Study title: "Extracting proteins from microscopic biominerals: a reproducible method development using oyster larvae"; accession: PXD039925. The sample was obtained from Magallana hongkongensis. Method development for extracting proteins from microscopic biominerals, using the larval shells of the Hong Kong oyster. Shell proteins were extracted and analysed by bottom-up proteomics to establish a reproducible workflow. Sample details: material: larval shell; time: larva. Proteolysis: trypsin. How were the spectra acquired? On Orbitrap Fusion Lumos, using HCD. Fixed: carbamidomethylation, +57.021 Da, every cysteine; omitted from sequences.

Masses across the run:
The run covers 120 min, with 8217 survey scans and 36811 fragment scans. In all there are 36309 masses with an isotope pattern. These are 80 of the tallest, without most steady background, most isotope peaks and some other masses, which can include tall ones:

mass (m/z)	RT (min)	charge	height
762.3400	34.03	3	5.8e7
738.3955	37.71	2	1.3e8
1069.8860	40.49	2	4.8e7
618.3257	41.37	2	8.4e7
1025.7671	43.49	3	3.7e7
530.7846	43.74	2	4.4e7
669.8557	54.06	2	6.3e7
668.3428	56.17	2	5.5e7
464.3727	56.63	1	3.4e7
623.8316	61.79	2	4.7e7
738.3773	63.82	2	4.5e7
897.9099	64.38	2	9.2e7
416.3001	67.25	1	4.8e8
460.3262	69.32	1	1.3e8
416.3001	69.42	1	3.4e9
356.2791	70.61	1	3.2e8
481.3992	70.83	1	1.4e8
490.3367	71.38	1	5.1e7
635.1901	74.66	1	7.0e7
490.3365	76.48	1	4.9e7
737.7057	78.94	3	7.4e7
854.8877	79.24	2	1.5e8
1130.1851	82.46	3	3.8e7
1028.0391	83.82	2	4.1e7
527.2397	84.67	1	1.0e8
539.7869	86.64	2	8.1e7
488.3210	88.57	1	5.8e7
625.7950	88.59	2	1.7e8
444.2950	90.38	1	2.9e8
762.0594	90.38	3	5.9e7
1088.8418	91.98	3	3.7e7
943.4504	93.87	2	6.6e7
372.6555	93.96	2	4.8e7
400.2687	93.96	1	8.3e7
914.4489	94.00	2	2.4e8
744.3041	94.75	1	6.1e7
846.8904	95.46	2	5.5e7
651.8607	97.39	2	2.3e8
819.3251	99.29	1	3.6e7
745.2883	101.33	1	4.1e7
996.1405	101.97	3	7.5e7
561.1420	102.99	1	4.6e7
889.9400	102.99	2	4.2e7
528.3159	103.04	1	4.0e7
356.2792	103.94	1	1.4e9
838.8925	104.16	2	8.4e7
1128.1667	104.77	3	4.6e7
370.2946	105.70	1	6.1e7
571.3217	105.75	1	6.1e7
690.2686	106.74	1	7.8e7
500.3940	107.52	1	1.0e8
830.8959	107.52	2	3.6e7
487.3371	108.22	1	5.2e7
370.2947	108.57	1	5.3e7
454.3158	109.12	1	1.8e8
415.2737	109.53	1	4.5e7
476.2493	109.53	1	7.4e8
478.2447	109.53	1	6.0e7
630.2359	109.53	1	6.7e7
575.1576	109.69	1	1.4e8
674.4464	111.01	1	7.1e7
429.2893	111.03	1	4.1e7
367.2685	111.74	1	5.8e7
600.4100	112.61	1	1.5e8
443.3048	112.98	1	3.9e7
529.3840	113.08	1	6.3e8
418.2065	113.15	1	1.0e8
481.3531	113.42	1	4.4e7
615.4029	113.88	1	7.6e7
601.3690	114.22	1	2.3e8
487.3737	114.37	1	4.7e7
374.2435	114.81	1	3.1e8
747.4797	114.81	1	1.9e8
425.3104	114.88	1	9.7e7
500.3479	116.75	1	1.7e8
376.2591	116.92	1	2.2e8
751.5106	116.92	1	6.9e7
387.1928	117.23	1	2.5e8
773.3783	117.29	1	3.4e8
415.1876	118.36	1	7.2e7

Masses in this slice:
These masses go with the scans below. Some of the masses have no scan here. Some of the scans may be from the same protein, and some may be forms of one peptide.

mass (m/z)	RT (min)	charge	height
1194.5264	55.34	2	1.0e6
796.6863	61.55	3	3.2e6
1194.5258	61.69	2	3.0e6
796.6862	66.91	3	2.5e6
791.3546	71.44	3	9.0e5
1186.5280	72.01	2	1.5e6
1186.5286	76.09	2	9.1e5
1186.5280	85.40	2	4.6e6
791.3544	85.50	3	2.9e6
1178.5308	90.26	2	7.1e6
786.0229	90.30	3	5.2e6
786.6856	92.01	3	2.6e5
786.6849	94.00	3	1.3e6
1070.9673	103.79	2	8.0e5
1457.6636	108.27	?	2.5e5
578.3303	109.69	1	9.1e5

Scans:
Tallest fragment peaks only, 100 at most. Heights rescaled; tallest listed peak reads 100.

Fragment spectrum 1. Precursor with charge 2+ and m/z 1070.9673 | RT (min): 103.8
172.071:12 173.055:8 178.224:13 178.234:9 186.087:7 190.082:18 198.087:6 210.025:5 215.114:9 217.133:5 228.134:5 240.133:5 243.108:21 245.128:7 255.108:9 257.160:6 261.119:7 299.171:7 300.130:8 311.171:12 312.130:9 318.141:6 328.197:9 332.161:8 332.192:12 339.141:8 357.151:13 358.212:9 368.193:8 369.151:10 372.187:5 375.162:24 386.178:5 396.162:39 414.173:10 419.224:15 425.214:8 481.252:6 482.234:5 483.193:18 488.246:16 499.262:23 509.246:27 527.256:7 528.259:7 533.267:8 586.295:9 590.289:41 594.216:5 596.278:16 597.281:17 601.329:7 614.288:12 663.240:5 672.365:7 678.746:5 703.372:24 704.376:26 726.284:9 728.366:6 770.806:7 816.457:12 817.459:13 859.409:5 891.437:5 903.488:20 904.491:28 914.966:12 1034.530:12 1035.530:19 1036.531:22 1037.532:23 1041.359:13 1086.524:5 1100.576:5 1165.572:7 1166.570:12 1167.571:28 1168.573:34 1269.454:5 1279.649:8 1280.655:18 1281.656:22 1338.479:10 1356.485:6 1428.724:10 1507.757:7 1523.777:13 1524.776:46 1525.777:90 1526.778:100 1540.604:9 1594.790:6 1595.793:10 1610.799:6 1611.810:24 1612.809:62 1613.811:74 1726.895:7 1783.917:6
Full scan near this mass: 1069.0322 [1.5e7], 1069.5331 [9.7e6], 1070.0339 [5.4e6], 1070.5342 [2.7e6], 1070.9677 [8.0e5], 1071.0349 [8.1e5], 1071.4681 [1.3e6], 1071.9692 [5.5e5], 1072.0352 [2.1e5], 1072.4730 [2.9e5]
Top candidate: GSASSGM[Oxidation]SGGMDPMSLALLGGAGN
Match confidence: high
Source protein: Clip domain-containing protein (A0A8W8L2E2, Magallana gigas)
Matched peaks:
mz,ion
172.071,y2-H2O
173.055,y2-NH3
190.082,y2
198.087,b3-H2O
243.108,y3-H2O
261.119,y3
300.130,y4-H2O
318.141,y4
375.162,y5
488.246,y6
594.216,b7
601.329,y7
663.240,b8-H2O
672.365,y8
1041.359,b12
1100.576,y12
1269.454,b14
1338.479,b15-H2O
1356.485,b15
1540.604,b17

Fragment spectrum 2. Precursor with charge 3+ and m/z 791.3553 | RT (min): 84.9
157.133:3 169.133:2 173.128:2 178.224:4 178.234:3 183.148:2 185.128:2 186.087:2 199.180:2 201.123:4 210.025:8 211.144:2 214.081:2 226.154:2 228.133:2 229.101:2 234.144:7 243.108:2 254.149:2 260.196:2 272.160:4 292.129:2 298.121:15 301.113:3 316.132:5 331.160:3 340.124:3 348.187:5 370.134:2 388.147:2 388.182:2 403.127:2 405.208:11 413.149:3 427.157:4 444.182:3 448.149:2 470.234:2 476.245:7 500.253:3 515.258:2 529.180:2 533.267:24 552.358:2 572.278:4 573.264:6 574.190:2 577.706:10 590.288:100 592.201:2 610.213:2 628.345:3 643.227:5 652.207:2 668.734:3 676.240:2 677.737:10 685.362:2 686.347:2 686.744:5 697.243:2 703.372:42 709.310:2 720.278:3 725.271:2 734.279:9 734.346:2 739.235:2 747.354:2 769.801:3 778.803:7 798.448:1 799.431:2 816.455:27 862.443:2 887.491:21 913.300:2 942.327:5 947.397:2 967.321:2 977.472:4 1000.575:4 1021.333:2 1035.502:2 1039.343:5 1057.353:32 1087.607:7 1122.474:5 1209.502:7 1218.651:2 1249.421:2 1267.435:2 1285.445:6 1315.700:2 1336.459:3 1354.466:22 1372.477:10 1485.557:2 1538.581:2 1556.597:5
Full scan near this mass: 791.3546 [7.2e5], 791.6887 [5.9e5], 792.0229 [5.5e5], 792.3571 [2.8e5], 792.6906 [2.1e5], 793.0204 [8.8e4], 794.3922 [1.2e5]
Top candidate: GSASSGM[Oxidation]SGGM[Oxidation]DPMSLALLGGAGNSK
Match confidence: very high
Source protein: Clip domain-containing protein (A0A8W8L2E2, Magallana gigas)
Matched peaks:
mz,ion
157.133,LA-CO internal
173.128,SL-CO internal
185.128,LA internal
186.087,GGA internal
201.123,SL internal
228.133,LGG internal
229.101,PM internal
234.144,y2
243.108,AGN internal
254.149,SLA-H2O internal
272.160,SLA internal
298.121,PMS-H2O internal
316.132,PMS internal
331.160,y3-NH3
348.187,y3
388.182,y4-NH3
405.208,y4
476.245,y5
500.253,PMSLA internal
515.258,y6-H2O
533.267,y6
572.278,y7-H2O
573.264,y7-NH3
590.288,y7
685.362,y8-H2O
686.347,y8-NH3
703.372,y8
798.448,y9-H2O
799.431,y9-NH3
816.455,y9
887.491,y10
942.327,b11
1000.575,y11
1039.343,b12-H2O
1057.353,b12
1087.607,y12
1218.651,y13
1267.435,b14-H2O
1285.445,b14
1315.700,y14
1354.466,b15-H2O
1372.477,b15
1485.557,b16
1538.581,b17-H2O
1556.597,b17

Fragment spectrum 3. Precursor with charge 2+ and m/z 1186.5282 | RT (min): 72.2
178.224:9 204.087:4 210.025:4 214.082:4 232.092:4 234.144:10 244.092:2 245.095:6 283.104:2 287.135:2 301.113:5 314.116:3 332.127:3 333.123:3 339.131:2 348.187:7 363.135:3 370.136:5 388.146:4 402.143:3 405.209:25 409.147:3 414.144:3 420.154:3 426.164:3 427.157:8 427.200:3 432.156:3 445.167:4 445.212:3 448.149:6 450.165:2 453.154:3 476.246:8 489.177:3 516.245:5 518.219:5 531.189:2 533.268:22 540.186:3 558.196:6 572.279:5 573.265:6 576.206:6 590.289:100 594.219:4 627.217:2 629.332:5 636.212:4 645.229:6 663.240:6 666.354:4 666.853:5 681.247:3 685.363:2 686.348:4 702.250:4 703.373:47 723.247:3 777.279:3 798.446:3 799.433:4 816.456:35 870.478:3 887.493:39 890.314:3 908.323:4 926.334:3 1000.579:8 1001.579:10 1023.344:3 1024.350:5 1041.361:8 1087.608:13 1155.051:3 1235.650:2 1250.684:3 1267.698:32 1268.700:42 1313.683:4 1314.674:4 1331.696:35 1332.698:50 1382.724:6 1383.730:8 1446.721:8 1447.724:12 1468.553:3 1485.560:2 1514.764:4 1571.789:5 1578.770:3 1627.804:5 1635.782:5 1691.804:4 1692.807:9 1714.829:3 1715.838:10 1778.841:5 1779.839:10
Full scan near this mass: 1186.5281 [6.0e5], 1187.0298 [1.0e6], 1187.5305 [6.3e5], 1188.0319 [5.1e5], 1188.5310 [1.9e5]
The same neutral mass as scan 2, in a different charge state, but 13 min earlier. A modification may sit on another residue here, which would move the fragments between the two sites. The peaks in common include scan 2's y5, y6, y7, y8, y9, y10, y11 and y12.
Top candidate: GSASSGM[Oxidation]SGGMDPM[Oxidation]SLALLGGAGNSK
Match confidence: high
Source protein: Clip domain-containing protein (A0A8W8L2E2, Magallana gigas)
Matched peaks:
mz,ion
214.082,SSG-H2O internal
232.092,SSG internal
234.144,y2
245.095,PM[Oxidation] internal
314.116,PM[Oxidation]S-H2O internal
332.127,PM[Oxidation]S internal
333.123,SGGM internal
348.187,y3
405.209,y4
445.212,PM[Oxidation]SL internal
476.246,y5
516.245,y6-NH3
533.268,y6
572.279,y7-H2O
573.265,y7-NH3
576.206,b7-H2O
590.289,y7
594.219,b7
629.332,PM[Oxidation]SLAL internal
663.240,b8-H2O
666.354,y14²⁺
666.853,y14²⁺ 13C
681.247,b8
685.363,y8-H2O
686.348,y8-NH3
703.373,y8
777.279,b10-H2O
798.446,y9-H2O
799.433,y9-NH3
816.456,y9
887.493,y10
908.323,b11-H2O
926.334,b11
1000.579,y11
1001.579,y11 13C
1023.344,b12-H2O
1041.361,b12
1087.608,y12
1267.698,y14-CH4SO
1268.700,y14-CH4SO 13C
1313.683,y14-H2O
1314.674,y14-NH3
1331.696,y14
1332.698,y14 13C
1382.724,y15-CH4SO
1383.730,y15-CH4SO 13C
1446.721,y15
1447.724,y15 13C
1485.560,b16
1627.804,y18-CH4SO
1691.804,y18
1692.807,y18 13C
1778.841,y19
1779.839,y19 13C

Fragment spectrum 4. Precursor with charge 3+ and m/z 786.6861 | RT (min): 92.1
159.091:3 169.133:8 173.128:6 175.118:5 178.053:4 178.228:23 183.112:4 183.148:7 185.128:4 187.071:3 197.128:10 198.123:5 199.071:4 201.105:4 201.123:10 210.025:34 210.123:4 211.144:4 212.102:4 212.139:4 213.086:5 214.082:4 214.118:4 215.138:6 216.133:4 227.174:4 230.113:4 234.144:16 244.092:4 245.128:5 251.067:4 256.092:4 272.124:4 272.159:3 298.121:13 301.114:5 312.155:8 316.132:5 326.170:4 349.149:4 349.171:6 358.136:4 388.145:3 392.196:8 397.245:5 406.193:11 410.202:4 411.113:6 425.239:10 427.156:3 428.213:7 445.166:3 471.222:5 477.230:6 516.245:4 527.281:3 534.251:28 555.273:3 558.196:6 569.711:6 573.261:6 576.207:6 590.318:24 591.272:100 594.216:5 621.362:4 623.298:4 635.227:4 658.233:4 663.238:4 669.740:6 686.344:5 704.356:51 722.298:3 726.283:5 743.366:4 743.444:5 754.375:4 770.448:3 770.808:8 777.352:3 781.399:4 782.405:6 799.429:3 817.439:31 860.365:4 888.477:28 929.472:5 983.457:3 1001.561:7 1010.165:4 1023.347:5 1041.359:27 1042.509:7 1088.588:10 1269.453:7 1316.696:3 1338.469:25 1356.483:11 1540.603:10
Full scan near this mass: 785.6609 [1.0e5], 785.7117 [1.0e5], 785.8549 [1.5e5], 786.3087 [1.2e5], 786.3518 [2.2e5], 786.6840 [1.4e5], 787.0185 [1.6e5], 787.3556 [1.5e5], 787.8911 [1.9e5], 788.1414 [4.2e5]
Top candidate: GSASSGM[Oxidation]SGGMDPMSLALLGGAGN[Deamidated]SK picked at isotope +1
Match confidence: high
Source protein: Clip domain-containing protein (A0A8W8L2E2, Magallana gigas)
Matched peaks:
mz,ion
173.128,SL-CO internal
183.112,SL-H2O internal
185.128,LA internal
201.123,SL internal
213.086,DP internal
216.133,y2-H2O
227.174,LL internal
230.113,y5-H2O²⁺
234.144,y2
244.092,AGN[Deamidated] internal
272.159,SLA internal
298.121,PMS-H2O internal
301.114,GAGN[Deamidated] internal
316.132,PMS internal
349.171,y3
406.193,y4
477.230,y5
516.245,y6-H2O
534.251,y6
573.261,y7-H2O
576.207,b7-H2O
591.272,y7
594.216,b7
663.238,b8-H2O
686.344,y8-H2O
704.356,y8
799.429,y9-H2O
817.439,y9
888.477,y10
1001.561,y11
1023.347,b12-H2O
1041.359,b12
1088.588,y12
1269.453,b14
1316.696,y14
1338.469,b15-H2O
1356.483,b15
1540.603,b17

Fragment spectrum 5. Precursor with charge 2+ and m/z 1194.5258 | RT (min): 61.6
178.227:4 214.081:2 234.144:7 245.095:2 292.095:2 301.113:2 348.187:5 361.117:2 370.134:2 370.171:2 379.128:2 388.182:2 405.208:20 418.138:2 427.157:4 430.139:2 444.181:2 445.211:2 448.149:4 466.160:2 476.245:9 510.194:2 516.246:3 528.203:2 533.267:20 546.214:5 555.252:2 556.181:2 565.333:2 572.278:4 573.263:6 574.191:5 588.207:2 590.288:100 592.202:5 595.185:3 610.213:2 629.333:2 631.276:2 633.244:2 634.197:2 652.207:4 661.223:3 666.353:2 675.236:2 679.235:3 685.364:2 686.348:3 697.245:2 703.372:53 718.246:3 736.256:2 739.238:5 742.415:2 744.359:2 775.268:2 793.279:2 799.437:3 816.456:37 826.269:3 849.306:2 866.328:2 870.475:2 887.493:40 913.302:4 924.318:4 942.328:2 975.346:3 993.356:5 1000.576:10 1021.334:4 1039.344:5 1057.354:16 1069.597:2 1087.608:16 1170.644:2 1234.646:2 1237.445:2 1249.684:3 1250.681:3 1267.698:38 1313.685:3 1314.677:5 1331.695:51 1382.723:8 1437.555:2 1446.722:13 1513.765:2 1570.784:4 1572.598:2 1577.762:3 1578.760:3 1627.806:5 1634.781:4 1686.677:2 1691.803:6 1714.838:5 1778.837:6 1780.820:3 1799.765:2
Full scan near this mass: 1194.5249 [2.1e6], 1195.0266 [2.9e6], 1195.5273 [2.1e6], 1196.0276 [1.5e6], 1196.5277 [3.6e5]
Against scan 2, this peptide measures about 15.99 Da heavier. Recurring here: scan 2's y5, y6, y7, y8, y9, y10, y11 and y12. Shifted by that mass: scan 2's b17 to 1572.598, y13 to 1234.646, y14 to 1331.695.
Top candidate: GSASSGM[Dioxidation]SGGMDPM[Oxidation]SLALLGGAGNSK
Match confidence: high
Source protein: Clip domain-containing protein (A0A8W8L2E2, Magallana gigas)
Matched peaks:
mz,ion
234.144,y2
245.095,PM[Oxidation] internal
348.187,y3
361.117,GGMD internal
388.182,y4-NH3
405.208,y4
445.211,PM[Oxidation]SL internal
476.245,y5
516.246,y6-NH3
533.267,y6
572.278,y7-H2O
573.263,y7-NH3
590.288,y7
592.202,b7-H2O
610.213,b7
629.333,PM[Oxidation]SLAL internal
666.353,y14²⁺
679.235,b8-H2O
685.364,y8-H2O
686.348,y8-NH3
697.245,b8
703.372,y8
736.256,b9-H2O
793.279,b10-H2O
799.437,y9-NH3
816.456,y9
870.475,y10-NH3
887.493,y10
924.318,b11-H2O
942.328,b11
1000.576,y11
1039.344,b12-H2O
1057.354,b12
1069.597,y12-H2O
1087.608,y12
1170.644,y13-CH4SO
1234.646,y13
1237.445,b14-CH4SO
1267.698,y14-CH4SO
1313.685,y14-H2O
1314.677,y14-NH3
1331.695,y14
1382.723,y15-CH4SO
1437.555,b16-CH4SO
1446.722,y15
1513.765,y16-CH4SO
1570.784,y17-CH4SO
1572.598,b17
1577.762,y16
1578.760,y16 13C
1627.806,y18-CH4SO
1634.781,y17
1691.803,y18
1714.838,y19-CH4SO
1778.837,y19

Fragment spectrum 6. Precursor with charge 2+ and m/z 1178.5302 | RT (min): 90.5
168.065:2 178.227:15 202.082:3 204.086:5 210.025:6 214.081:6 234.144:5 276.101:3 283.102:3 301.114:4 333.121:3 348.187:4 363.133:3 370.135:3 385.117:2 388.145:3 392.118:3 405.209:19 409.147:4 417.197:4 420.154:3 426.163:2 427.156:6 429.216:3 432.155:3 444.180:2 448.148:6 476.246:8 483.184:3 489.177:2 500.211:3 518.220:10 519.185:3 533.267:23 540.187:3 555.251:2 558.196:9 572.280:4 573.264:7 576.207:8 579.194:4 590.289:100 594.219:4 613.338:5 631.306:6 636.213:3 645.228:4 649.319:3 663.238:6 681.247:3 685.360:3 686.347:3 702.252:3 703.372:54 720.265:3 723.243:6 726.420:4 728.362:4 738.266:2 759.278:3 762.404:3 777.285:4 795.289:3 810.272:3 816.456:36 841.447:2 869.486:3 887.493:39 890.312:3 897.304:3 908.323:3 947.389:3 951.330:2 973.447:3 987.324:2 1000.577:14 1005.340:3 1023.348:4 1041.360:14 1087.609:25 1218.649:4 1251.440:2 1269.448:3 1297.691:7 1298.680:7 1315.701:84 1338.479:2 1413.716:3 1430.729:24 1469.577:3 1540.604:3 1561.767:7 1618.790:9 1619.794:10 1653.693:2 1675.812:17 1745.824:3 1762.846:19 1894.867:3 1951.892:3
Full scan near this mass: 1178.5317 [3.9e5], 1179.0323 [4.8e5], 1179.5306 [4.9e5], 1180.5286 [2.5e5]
Relative to scan 3, the neutral mass is about 16.00 Da lighter. The peaks in common include scan 3's y5, y6, y7, y8, y9, y10, y11 and y12. Shifted by that mass: that scan's b16 to 1469.577, y14 to 1315.701, y15 to 1430.729, y18 to 1675.812, y19 to 1762.846.
Top candidate: GSASSGM[Oxidation]SGGMDPMSLALLGGAGNSK
Match confidence: very high
Source protein: Clip domain-containing protein (A0A8W8L2E2, Magallana gigas)
Matched peaks:
mz,ion
202.082,NS internal
234.144,y2
333.121,SGGM internal
348.187,y3
405.209,y4
429.216,PMSL internal
476.246,y5
533.267,y6
572.280,y7-H2O
573.264,y7-NH3
576.207,b7-H2O
590.289,y7
594.219,b7
613.338,PMSLAL internal
663.238,b8-H2O
681.247,b8
685.360,y8-H2O
686.347,y8-NH3
703.372,y8
720.265,b9-H2O
738.266,b9
777.285,b10-H2O
795.289,b10
816.456,y9
869.486,y10-H2O
887.493,y10
908.323,b11-H2O
1000.577,y11
1023.348,b12-H2O
1041.360,b12
1087.609,y12
1218.649,y13
1251.440,b14-H2O
1269.448,b14
1297.691,y14-H2O
1298.680,y14-NH3
1315.701,y14
1338.479,b15-H2O
1430.729,y15
1469.577,b16
1540.604,b17
1561.767,y16
1618.790,y17
1619.794,y17 13C
1653.693,b18
1675.812,y18
1745.824,y19-NH3
1762.846,y19

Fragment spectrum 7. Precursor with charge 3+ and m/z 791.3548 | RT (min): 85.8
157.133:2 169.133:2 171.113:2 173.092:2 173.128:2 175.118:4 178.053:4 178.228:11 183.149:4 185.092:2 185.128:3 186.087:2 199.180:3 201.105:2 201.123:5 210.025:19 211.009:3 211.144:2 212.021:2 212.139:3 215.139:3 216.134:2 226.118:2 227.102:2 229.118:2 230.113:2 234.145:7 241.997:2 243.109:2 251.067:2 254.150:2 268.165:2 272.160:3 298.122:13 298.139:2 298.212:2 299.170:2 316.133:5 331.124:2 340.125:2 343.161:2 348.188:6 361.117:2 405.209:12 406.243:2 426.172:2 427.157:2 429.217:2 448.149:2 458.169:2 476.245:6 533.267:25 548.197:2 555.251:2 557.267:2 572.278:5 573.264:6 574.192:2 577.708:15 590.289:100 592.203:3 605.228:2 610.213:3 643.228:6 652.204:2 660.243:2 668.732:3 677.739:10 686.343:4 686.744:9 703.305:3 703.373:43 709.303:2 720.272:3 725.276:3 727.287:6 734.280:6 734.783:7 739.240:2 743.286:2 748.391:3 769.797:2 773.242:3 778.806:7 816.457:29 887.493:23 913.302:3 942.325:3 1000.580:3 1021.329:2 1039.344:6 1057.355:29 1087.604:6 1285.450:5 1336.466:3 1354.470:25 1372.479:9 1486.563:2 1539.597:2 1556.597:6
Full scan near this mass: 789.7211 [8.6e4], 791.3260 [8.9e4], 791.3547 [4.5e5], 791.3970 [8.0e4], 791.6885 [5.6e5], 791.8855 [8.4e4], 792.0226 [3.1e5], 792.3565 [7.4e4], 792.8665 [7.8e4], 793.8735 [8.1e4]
Same neutral mass as scan 3, at another charge, but 14 min later. A modification may sit on another residue here, which would move the fragments between the two sites. The peaks in common include scan 3's y5, y6, y7, y8, y9, y10, y11 and y12.
Top candidate: GSASSGM[Oxidation]SGGM[Oxidation]DPMSLALLGGAGNSK
Match confidence: very high
Source protein: Clip domain-containing protein (A0A8W8L2E2, Magallana gigas)
Matched peaks:
mz,ion
157.133,LA-CO internal
171.113,LG internal
173.128,SL-CO internal
185.128,LA internal
186.087,GGA internal
201.123,SL internal
216.134,y2-H2O
230.113,y5-NH3²⁺
234.145,y2
243.109,AGN internal
254.150,SLA-H2O internal
272.160,SLA internal
298.122,PMS-H2O internal
298.212,LAL internal
299.170,LGGA internal
316.133,PMS internal
348.188,y3
405.209,y4
429.217,PMSL internal
476.245,y5
533.267,y6
572.278,y7-H2O
573.264,y7-NH3
590.289,y7
686.343,y8-NH3
703.373,y8
816.457,y9
887.493,y10
942.325,b11
1000.580,y11
1039.344,b12-H2O
1057.355,b12
1087.604,y12
1285.450,b14
1354.470,b15-H2O
1372.479,b15
1556.597,b17

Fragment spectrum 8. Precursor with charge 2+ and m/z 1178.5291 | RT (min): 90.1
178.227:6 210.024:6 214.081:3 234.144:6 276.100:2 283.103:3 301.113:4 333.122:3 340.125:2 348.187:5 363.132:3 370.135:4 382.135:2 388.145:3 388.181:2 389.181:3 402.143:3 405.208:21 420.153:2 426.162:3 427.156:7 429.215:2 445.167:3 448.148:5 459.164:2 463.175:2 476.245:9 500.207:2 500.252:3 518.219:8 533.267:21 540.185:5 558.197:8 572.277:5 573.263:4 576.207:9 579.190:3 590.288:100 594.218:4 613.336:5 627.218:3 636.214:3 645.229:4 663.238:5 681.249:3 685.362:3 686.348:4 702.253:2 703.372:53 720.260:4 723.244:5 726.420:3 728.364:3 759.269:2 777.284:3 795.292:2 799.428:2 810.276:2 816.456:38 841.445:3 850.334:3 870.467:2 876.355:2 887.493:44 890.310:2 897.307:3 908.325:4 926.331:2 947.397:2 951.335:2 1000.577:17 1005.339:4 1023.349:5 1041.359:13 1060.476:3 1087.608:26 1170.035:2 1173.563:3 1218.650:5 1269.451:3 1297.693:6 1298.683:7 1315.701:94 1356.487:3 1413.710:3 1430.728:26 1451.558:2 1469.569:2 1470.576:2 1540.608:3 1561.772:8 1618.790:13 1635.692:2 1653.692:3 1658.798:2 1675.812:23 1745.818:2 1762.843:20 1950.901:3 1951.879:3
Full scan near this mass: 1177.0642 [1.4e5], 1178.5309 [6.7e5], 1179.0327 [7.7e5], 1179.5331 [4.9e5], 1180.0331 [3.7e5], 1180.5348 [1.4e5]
Same precursor as scan 6 and at about the same time. Recurring here: that scan's y12, y13, y14, y15, y16, y17, y18 and y19.
Top candidate: GSASSGM[Oxidation]SGGMDPMSLALLGGAGNSK
Match confidence: very high
Source protein: Clip domain-containing protein (A0A8W8L2E2, Magallana gigas)
Matched peaks:
mz,ion
234.144,y2
333.122,SGGM internal
348.187,y3
388.181,y4-NH3
405.208,y4
429.215,PMSL internal
476.245,y5
500.252,PMSLA internal
533.267,y6
572.277,y7-H2O
573.263,y7-NH3
576.207,b7-H2O
590.288,y7
594.218,b7
613.336,PMSLAL internal
663.238,b8-H2O
681.249,b8
685.362,y8-H2O
686.348,y8-NH3
703.372,y8
720.260,b9-H2O
777.284,b10-H2O
795.292,b10
799.428,y9-NH3
816.456,y9
870.467,y10-NH3
887.493,y10
908.325,b11-H2O
926.331,b11
1000.577,y11
1023.349,b12-H2O
1041.359,b12
1087.608,y12
1218.650,y13
1269.451,b14
1297.693,y14-H2O
1298.683,y14-NH3
1315.701,y14
1356.487,b15
1413.710,y15-NH3
1430.728,y15
1451.558,b16-H2O
1469.569,b16
1470.576,b16 13C
1540.608,b17
1561.772,y16
1618.790,y17
1635.692,b18-H2O
1653.692,b18
1658.798,y18-NH3
1675.812,y18
1745.818,y19-NH3
1762.843,y19

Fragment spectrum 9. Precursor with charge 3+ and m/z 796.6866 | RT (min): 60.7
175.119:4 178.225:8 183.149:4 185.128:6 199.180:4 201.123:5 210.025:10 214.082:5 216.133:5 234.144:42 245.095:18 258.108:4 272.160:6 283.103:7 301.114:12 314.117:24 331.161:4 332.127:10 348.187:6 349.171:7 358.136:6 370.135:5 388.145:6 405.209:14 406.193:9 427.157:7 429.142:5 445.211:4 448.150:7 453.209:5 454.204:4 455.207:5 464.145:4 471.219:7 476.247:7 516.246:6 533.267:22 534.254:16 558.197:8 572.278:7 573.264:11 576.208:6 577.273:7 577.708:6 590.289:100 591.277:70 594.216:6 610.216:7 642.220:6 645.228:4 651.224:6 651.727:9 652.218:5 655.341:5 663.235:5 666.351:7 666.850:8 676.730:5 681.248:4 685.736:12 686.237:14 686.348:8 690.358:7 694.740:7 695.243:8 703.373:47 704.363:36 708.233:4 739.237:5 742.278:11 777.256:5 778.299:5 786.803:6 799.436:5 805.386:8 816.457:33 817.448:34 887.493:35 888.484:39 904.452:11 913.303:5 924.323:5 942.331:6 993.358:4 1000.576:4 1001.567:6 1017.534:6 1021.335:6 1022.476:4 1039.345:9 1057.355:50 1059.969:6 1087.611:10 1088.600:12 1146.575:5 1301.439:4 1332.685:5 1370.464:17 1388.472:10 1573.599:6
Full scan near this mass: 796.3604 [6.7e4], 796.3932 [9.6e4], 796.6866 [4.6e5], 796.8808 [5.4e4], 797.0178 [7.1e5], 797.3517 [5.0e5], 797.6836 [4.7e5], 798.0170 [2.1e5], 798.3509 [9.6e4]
Same neutral mass as scan 5, at another charge. The peaks in common include that scan's y6, y7, y8, y9, y10, y11, y12 and y14²⁺.
Top candidate: GSASSGM[Dioxidation]SGGMDPM[Oxidation]SLALLGGAGNSK
Match confidence: moderate
Alternatives: GSASSGMSGGM[Dioxidation]DPM[Oxidation]SLALLGGAGNSK - very low
Source protein: Clip domain-containing protein (A0A8W8L2E2, Magallana gigas)
Matched peaks (top candidate):
mz,ion
185.128,LA internal
201.123,SL internal
216.133,y2-H2O
234.144,y2
245.095,PM[Oxidation] internal
272.160,SLA internal
314.117,PM[Oxidation]S-H2O internal
331.161,y3-NH3
332.127,PM[Oxidation]S internal
348.187,y3
405.209,y4
445.211,PM[Oxidation]SL internal
476.247,y5
516.246,y6-NH3
533.267,y6
572.278,y7-H2O
573.264,y7-NH3
590.289,y7
610.216,b7
666.351,y14²⁺
666.850,y14²⁺ 13C
686.348,y8-NH3
703.373,y8
799.436,y9-NH3
816.457,y9
887.493,y10
924.323,b11-H2O
942.331,b11
1000.576,y11
1039.345,b12-H2O
1057.355,b12
1087.611,y12
1301.439,b14
1370.464,b15-H2O
1388.472,b15

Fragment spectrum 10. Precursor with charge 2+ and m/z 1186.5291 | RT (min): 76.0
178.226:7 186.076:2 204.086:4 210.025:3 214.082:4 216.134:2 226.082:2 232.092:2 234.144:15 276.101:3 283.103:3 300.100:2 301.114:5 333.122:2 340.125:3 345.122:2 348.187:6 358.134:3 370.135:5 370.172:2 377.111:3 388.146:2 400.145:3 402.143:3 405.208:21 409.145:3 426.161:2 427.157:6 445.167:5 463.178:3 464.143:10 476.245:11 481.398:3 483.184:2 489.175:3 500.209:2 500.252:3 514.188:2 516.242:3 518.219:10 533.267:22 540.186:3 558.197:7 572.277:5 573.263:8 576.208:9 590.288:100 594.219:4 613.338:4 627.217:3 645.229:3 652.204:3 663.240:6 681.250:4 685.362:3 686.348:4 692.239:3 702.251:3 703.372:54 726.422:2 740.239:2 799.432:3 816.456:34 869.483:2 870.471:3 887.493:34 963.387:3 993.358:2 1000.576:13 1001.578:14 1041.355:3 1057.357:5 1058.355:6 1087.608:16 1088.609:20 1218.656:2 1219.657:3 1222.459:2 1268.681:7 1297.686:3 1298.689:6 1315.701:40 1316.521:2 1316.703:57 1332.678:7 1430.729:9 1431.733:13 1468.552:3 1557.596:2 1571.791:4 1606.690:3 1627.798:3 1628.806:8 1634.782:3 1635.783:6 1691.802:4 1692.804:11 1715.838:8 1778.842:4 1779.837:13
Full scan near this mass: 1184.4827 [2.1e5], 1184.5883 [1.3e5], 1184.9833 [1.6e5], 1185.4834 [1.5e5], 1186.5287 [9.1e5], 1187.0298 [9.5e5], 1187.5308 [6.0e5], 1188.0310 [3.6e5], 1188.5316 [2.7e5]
The same neutral mass as scan 2, at another charge, but 9 min earlier. The peaks in common include scan 2's y7, y8, y9, y10, y11, y12, y13 and y14.
Top candidate: GSASSGM[Oxidation]SGGM[Oxidation]DPMSLALLGGAGNSK
Match confidence: very high
Source protein: Clip domain-containing protein (A0A8W8L2E2, Magallana gigas)
Matched peaks:
mz,ion
214.082,SSG-H2O internal
216.134,y2-H2O
232.092,SSG internal
234.144,y2
348.187,y3
377.111,GGM[Oxidation]D internal
405.208,y4
476.245,y5
500.252,PMSLA internal
516.242,y6-NH3
533.267,y6
572.277,y7-H2O
573.263,y7-NH3
576.208,b7-H2O
590.288,y7
594.219,b7
613.338,PMSLAL internal
663.240,b8-H2O
681.250,b8
685.362,y8-H2O
686.348,y8-NH3
703.372,y8
799.432,y9-NH3
816.456,y9
869.483,y10-H2O
870.471,y10-NH3
887.493,y10
993.358,b12-CH4SO
1000.576,y11
1001.578,y11 13C
1057.357,b12
1058.355,b12 13C
1087.608,y12
1088.609,y12 13C
1218.656,y13
1219.657,y13 13C
1297.686,y14-H2O
1315.701,y14
1316.703,y14 13C
1430.729,y15
1431.733,y15 13C
1627.798,y18-CH4SO
1634.782,y17
1691.802,y18
1778.842,y19

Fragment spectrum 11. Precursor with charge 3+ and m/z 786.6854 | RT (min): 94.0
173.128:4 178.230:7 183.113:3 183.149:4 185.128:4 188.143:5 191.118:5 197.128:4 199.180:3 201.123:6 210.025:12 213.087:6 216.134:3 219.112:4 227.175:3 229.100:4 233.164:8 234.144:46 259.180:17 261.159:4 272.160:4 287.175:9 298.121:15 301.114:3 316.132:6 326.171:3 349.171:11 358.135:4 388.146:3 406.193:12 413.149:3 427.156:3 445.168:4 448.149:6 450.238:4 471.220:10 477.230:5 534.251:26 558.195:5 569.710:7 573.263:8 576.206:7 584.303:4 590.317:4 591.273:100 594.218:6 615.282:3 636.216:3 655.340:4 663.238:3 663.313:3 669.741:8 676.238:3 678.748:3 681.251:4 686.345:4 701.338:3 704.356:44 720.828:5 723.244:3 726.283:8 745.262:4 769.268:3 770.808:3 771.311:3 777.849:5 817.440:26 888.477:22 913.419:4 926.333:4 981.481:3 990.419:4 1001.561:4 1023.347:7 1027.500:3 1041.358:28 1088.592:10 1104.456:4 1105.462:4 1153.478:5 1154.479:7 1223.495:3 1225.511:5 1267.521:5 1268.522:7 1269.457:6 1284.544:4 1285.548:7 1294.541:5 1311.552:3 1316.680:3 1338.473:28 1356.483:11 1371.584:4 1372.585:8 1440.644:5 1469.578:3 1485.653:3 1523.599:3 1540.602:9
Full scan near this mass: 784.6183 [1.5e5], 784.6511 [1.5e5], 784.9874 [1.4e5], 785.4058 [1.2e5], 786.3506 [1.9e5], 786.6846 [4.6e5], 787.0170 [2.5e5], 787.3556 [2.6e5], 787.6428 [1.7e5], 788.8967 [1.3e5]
Top candidate: GSASSGM[Oxidation]SGGMDPMSLALLGGAGN[Deamidated]SK picked at isotope +1
Match confidence: moderate
Source protein: Clip domain-containing protein (A0A8W8L2E2, Magallana gigas), if the peptide is right
Matched peaks:
mz,ion
173.128,SL-CO internal
183.113,SL-H2O internal
185.128,LA internal
199.180,LL-CO internal
201.123,SL internal
213.087,DP internal
216.134,y2-H2O
227.175,LL internal
229.100,PM internal
234.144,y2
272.160,SLA internal
298.121,PMS-H2O internal
301.114,GAGN[Deamidated] internal
316.132,PMS internal
349.171,y3
406.193,y4
477.230,y5
534.251,y6
573.263,y7-H2O
576.206,b7-H2O
591.273,y7
594.218,b7
663.238,b8-H2O
681.251,b8
686.345,y8-H2O
704.356,y8
817.440,y9
888.477,y10
926.333,b11
1001.561,y11
1023.347,b12-H2O
1041.358,b12
1088.592,y12
1269.457,b14
1316.680,y14
1338.473,b15-H2O
1356.483,b15
1469.578,b16
1540.602,b17

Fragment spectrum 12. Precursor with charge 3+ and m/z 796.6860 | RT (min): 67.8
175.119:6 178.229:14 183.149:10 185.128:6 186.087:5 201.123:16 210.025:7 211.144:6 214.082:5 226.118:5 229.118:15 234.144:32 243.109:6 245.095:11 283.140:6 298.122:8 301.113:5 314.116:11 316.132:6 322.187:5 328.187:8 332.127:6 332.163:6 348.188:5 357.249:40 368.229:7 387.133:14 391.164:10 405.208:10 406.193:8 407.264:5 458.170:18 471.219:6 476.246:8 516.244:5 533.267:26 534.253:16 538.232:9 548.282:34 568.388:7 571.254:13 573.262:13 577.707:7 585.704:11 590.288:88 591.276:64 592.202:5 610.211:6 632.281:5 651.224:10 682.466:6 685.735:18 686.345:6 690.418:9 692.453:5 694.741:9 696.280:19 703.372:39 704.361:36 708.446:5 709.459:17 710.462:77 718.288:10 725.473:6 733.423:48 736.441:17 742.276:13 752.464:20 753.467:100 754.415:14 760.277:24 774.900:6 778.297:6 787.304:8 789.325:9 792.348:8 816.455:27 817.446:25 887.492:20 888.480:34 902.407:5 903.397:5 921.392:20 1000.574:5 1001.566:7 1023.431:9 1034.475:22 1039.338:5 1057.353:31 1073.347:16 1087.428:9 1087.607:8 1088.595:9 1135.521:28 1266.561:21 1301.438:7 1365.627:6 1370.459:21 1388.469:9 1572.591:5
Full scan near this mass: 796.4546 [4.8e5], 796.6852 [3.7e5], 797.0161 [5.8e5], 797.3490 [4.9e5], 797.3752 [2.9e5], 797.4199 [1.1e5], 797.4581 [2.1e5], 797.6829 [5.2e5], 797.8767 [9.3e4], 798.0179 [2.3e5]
Same neutral mass as scan 5, in a different charge state, but 6 min later. Shared peaks include that scan's y5, y6, y7, y8, y9, y10, y11 and y12.
Top candidate: GSASSGM[Dioxidation]SGGMDPM[Oxidation]SLALLGGAGNSK
Match confidence: moderate
Alternatives: GSASSGM[Dioxidation]SGGM[Oxidation]DPMSLALLGGAGNSK - very low
Source protein: Clip domain-containing protein (A0A8W8L2E2, Magallana gigas)
Matched peaks (top candidate):
mz,ion
186.087,GGA internal
234.144,y2
243.109,AGN internal
314.116,PM[Oxidation]S-H2O internal
332.127,PM[Oxidation]S internal
348.188,y3
405.208,y4
476.246,y5
516.244,y6-NH3
533.267,y6
573.262,y7-NH3
590.288,y7
592.202,b7-H2O
610.211,b7
686.345,y8-NH3
703.372,y8
816.455,y9
887.492,y10
1000.574,y11
1039.338,b12-H2O
1057.353,b12
1087.607,y12
1301.438,b14
1370.459,b15-H2O
1388.469,b15
1572.591,b17

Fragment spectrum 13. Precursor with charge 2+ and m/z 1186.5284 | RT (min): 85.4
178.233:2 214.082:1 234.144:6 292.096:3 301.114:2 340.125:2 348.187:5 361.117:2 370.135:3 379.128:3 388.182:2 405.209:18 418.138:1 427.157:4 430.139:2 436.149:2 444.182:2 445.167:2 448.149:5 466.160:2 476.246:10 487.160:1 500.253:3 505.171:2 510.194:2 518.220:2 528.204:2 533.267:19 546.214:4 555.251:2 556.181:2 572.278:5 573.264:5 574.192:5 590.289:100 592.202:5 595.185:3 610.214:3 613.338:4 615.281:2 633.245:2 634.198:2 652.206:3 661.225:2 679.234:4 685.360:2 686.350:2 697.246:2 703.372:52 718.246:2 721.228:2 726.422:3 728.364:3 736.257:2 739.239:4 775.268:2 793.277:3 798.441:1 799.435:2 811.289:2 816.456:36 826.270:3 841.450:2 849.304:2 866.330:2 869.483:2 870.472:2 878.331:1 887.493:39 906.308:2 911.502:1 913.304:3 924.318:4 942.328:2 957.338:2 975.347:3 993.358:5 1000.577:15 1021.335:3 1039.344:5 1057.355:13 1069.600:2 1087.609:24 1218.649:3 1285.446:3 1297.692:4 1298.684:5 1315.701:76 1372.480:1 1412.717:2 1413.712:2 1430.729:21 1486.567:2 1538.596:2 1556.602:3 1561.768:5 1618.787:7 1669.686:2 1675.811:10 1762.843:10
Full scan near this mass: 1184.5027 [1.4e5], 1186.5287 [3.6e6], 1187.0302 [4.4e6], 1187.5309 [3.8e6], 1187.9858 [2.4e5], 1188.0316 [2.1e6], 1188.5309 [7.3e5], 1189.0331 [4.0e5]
Same neutral mass as scan 7, at another charge and at about the same time. Recurring here: scan 7's y5, y6, y7, y8, y9, y10, y11 and y12.
Top candidate: GSASSGM[Oxidation]SGGM[Oxidation]DPMSLALLGGAGNSK
Match confidence: very high
Source protein: Clip domain-containing protein (A0A8W8L2E2, Magallana gigas)
Matched peaks:
mz,ion
234.144,y2
292.096,SGM[Oxidation] internal
348.187,y3
379.128,SSGM[Oxidation] internal
388.182,y4-NH3
405.209,y4
476.246,y5
500.253,PMSLA internal
533.267,y6
572.278,y7-H2O
573.264,y7-NH3
590.289,y7
613.338,PMSLAL internal
685.360,y8-H2O
686.350,y8-NH3
703.372,y8
798.441,y9-H2O
799.435,y9-NH3
816.456,y9
869.483,y10-H2O
870.472,y10-NH3
878.331,b11-CH4SO
887.493,y10
924.318,b11-H2O
942.328,b11
993.358,b12-CH4SO
1000.577,y11
1039.344,b12-H2O
1057.355,b12
1069.600,y12-H2O
1087.609,y12
1218.649,y13
1285.446,b14
1297.692,y14-H2O
1298.684,y14-NH3
1315.701,y14
1372.480,b15
1412.717,y15-H2O
1413.712,y15-NH3
1430.729,y15
1538.596,b17-H2O
1556.602,b17
1669.686,b18

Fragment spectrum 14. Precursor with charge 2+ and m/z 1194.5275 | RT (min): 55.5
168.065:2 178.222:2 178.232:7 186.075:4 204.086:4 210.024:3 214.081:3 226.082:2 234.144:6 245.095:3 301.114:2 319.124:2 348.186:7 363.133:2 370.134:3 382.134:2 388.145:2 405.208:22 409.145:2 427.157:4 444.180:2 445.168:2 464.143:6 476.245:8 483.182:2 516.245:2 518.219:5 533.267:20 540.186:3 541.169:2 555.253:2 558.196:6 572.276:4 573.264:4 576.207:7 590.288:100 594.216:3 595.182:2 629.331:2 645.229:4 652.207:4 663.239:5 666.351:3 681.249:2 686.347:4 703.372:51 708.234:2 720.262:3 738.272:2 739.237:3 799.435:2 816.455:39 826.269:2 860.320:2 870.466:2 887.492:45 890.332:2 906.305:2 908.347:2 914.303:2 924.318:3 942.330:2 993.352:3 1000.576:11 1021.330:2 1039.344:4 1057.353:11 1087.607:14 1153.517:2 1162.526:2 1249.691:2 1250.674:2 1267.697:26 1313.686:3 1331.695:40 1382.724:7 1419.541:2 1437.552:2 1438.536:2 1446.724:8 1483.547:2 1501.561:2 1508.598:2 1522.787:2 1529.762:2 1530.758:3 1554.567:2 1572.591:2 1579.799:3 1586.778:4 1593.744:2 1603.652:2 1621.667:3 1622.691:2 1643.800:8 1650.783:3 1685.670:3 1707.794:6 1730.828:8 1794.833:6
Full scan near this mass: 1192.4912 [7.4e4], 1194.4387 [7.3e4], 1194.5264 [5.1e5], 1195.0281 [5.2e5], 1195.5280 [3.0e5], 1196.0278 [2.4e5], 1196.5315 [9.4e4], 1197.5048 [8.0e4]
The same precursor as scan 5, but 6 min earlier. A modification may sit on another residue here, which would move the fragments between the two sites. Recurring here: scan 5's y5, y6, y7, y8, y9, y10, y11 and y12.
Top candidate: GSASSGM[Oxidation]SGGM[Dioxidation]DPMSLALLGGAGNSK
Match confidence: low
Alternatives: GSASSGM[Oxidation]SGGMDPM[Dioxidation]SLALLGGAGNSK - very low
Source protein: Clip domain-containing protein (A0A8W8L2E2, Magallana gigas)
Matched peaks (top candidate):
mz,ion
234.144,y2
348.186,y3
405.208,y4
476.245,y5
516.245,y6-NH3
533.267,y6
572.276,y7-H2O
573.264,y7-NH3
576.207,b7-H2O
590.288,y7
594.216,b7
663.239,b8-H2O
681.249,b8
686.347,y8-NH3
703.372,y8
720.262,b9-H2O
738.272,b9
799.435,y9-NH3
816.455,y9
870.466,y10-NH3
887.492,y10
1000.576,y11
1087.607,y12
1162.526,prec-CH4SO²⁺
1437.552,b16-CH4SO
1483.547,b16-H2O
1501.561,b16
1508.598,b17-CH4SO
1572.591,b17
1593.744,y16
1650.783,y17
1685.670,b18
1707.794,y18
1794.833,y19

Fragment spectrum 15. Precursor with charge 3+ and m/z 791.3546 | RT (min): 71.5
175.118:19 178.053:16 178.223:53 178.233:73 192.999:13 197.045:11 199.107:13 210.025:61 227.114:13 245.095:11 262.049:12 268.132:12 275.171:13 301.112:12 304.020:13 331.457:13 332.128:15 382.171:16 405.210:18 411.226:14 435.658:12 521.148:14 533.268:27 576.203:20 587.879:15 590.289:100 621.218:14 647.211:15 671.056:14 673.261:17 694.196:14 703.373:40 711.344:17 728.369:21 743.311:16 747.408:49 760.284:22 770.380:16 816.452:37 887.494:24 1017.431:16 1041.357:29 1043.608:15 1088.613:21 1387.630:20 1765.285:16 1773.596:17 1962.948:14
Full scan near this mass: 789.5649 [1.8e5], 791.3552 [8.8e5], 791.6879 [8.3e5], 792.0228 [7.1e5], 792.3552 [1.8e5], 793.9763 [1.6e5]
The same neutral mass as scan 3, in a different charge state. The peaks in common include scan 3's b12, y4, y6, y7, y8, y9 and y10.
Top candidate: GSASSGM[Oxidation]SGGMDPM[Oxidation]SLALLGGAGNSK
Match confidence: low
Alternatives: GSASSGMSGGM[Oxidation]DPM[Oxidation]SLALLGGAGNSK - very low
Source protein: Clip domain-containing protein (A0A8W8L2E2, Magallana gigas)
Matched peaks (top candidate):
mz,ion
332.128,PM[Oxidation]S internal
405.210,y4
533.268,y6
576.203,b7-H2O
590.289,y7
703.373,y8
816.452,y9
887.494,y10
1041.357,b12

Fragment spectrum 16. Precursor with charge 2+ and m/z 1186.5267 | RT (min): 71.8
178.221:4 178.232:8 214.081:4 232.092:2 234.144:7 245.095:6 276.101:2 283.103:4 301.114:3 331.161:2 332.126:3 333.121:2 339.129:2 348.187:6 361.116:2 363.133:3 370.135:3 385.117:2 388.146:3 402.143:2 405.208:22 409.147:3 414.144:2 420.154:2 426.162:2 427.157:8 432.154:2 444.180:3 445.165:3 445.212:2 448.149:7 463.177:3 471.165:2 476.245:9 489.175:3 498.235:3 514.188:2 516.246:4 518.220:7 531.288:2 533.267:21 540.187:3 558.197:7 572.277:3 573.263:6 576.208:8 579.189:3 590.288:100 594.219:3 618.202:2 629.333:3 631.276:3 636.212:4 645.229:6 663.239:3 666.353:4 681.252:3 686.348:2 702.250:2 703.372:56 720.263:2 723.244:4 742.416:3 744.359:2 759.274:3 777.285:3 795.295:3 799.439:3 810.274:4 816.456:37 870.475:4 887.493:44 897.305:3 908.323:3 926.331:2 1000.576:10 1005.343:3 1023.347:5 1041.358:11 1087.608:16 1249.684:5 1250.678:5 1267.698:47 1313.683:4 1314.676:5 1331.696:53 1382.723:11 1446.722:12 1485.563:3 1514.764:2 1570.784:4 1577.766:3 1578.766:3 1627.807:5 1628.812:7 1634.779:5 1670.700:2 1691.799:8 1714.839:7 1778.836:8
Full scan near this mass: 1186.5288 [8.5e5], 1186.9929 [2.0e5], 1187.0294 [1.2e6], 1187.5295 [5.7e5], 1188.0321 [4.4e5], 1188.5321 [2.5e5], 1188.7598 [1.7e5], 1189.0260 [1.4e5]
The same precursor as scan 3 and at about the same time. The peaks in common include scan 3's y10, y11, y12, y14, y14²⁺, y15, y18 and y19.
Top candidate: GSASSGM[Oxidation]SGGMDPM[Oxidation]SLALLGGAGNSK
Match confidence: high
Source protein: Clip domain-containing protein (A0A8W8L2E2, Magallana gigas)
Matched peaks:
mz,ion
214.081,SSG-H2O internal
232.092,SSG internal
234.144,y2
245.095,PM[Oxidation] internal
331.161,y3-NH3
332.126,PM[Oxidation]S internal
333.121,SGGM internal
348.187,y3
361.116,GGMD internal
405.208,y4
445.212,PM[Oxidation]SL internal
476.245,y5
516.246,PM[Oxidation]SLA internal
533.267,y6
572.277,y7-H2O
573.263,y7-NH3
576.208,b7-H2O
590.288,y7
594.219,b7
629.333,PM[Oxidation]SLAL internal
663.239,b8-H2O
666.353,y14²⁺
681.252,b8
686.348,y8-NH3
703.372,y8
720.263,b9-H2O
777.285,b10-H2O
795.295,b10
816.456,y9
887.493,y10
908.323,b11-H2O
926.331,b11
1000.576,y11
1023.347,b12-H2O
1041.358,b12
1087.608,y12
1267.698,y14-CH4SO
1313.683,y14-H2O
1314.676,y14-NH3
1331.696,y14
1382.723,y15-CH4SO
1446.722,y15
1485.563,b16
1570.784,y17-CH4SO
1577.766,y16
1578.766,y16 13C
1627.807,y18-CH4SO
1628.812,y18-CH4SO 13C
1634.779,y17
1691.799,y18
1714.839,y19-CH4SO
1778.836,y19

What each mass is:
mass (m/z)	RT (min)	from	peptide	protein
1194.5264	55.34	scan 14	GSASSGM[Oxidation]SGGM[Dioxidation]DPMSLALLGGAGNSK (site uncertain)	Clip domain-containing protein (A0A8W8L2E2)
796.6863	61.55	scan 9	GSASSGM[Dioxidation]SGGMDPM[Oxidation]SLALLGGAGNSK (site uncertain)	Clip domain-containing protein (A0A8W8L2E2)
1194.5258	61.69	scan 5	GSASSGM[Dioxidation]SGGMDPM[Oxidation]SLALLGGAGNSK	Clip domain-containing protein (A0A8W8L2E2)
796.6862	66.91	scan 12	GSASSGM[Dioxidation]SGGMDPM[Oxidation]SLALLGGAGNSK (site uncertain)	Clip domain-containing protein (A0A8W8L2E2)
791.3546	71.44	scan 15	GSASSGM[Oxidation]SGGMDPM[Oxidation]SLALLGGAGNSK (site uncertain)	Clip domain-containing protein (A0A8W8L2E2)
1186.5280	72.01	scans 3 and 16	GSASSGM[Oxidation]SGGMDPM[Oxidation]SLALLGGAGNSK	Clip domain-containing protein (A0A8W8L2E2)
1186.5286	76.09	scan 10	GSASSGM[Oxidation]SGGM[Oxidation]DPMSLALLGGAGNSK	Clip domain-containing protein (A0A8W8L2E2)
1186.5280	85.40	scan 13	GSASSGM[Oxidation]SGGM[Oxidation]DPMSLALLGGAGNSK	Clip domain-containing protein (A0A8W8L2E2)
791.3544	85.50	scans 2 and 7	GSASSGM[Oxidation]SGGM[Oxidation]DPMSLALLGGAGNSK	Clip domain-containing protein (A0A8W8L2E2)
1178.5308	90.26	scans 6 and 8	GSASSGM[Oxidation]SGGMDPMSLALLGGAGNSK	Clip domain-containing protein (A0A8W8L2E2)
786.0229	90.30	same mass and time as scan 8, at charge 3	GSASSGM[Oxidation]SGGMDPMSLALLGGAGNSK	Clip domain-containing protein (A0A8W8L2E2)
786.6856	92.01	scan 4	GSASSGM[Oxidation]SGGMDPMSLALLGGAGN[Deamidated]SK picked at isotope +1	Clip domain-containing protein (A0A8W8L2E2)
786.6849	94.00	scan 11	GSASSGM[Oxidation]SGGMDPMSLALLGGAGN[Deamidated]SK picked at isotope +1 (uncertain)	Clip domain-containing protein (A0A8W8L2E2), if the peptide is right
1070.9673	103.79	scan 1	GSASSGM[Oxidation]SGGMDPMSLALLGGAGN	Clip domain-containing protein (A0A8W8L2E2)
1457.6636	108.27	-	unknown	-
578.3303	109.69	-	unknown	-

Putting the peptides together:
- Scans 1, 2, 3, 4, 5, 6, 7, 8, 9, 10, 12, 13, 14, 15 and 16: 2 peptides of Clip domain-containing protein (A0A8W8L2E2, Magallana gigas). These scans cover residues 34-59 of its 166 residues. Scan 11 may belong here too.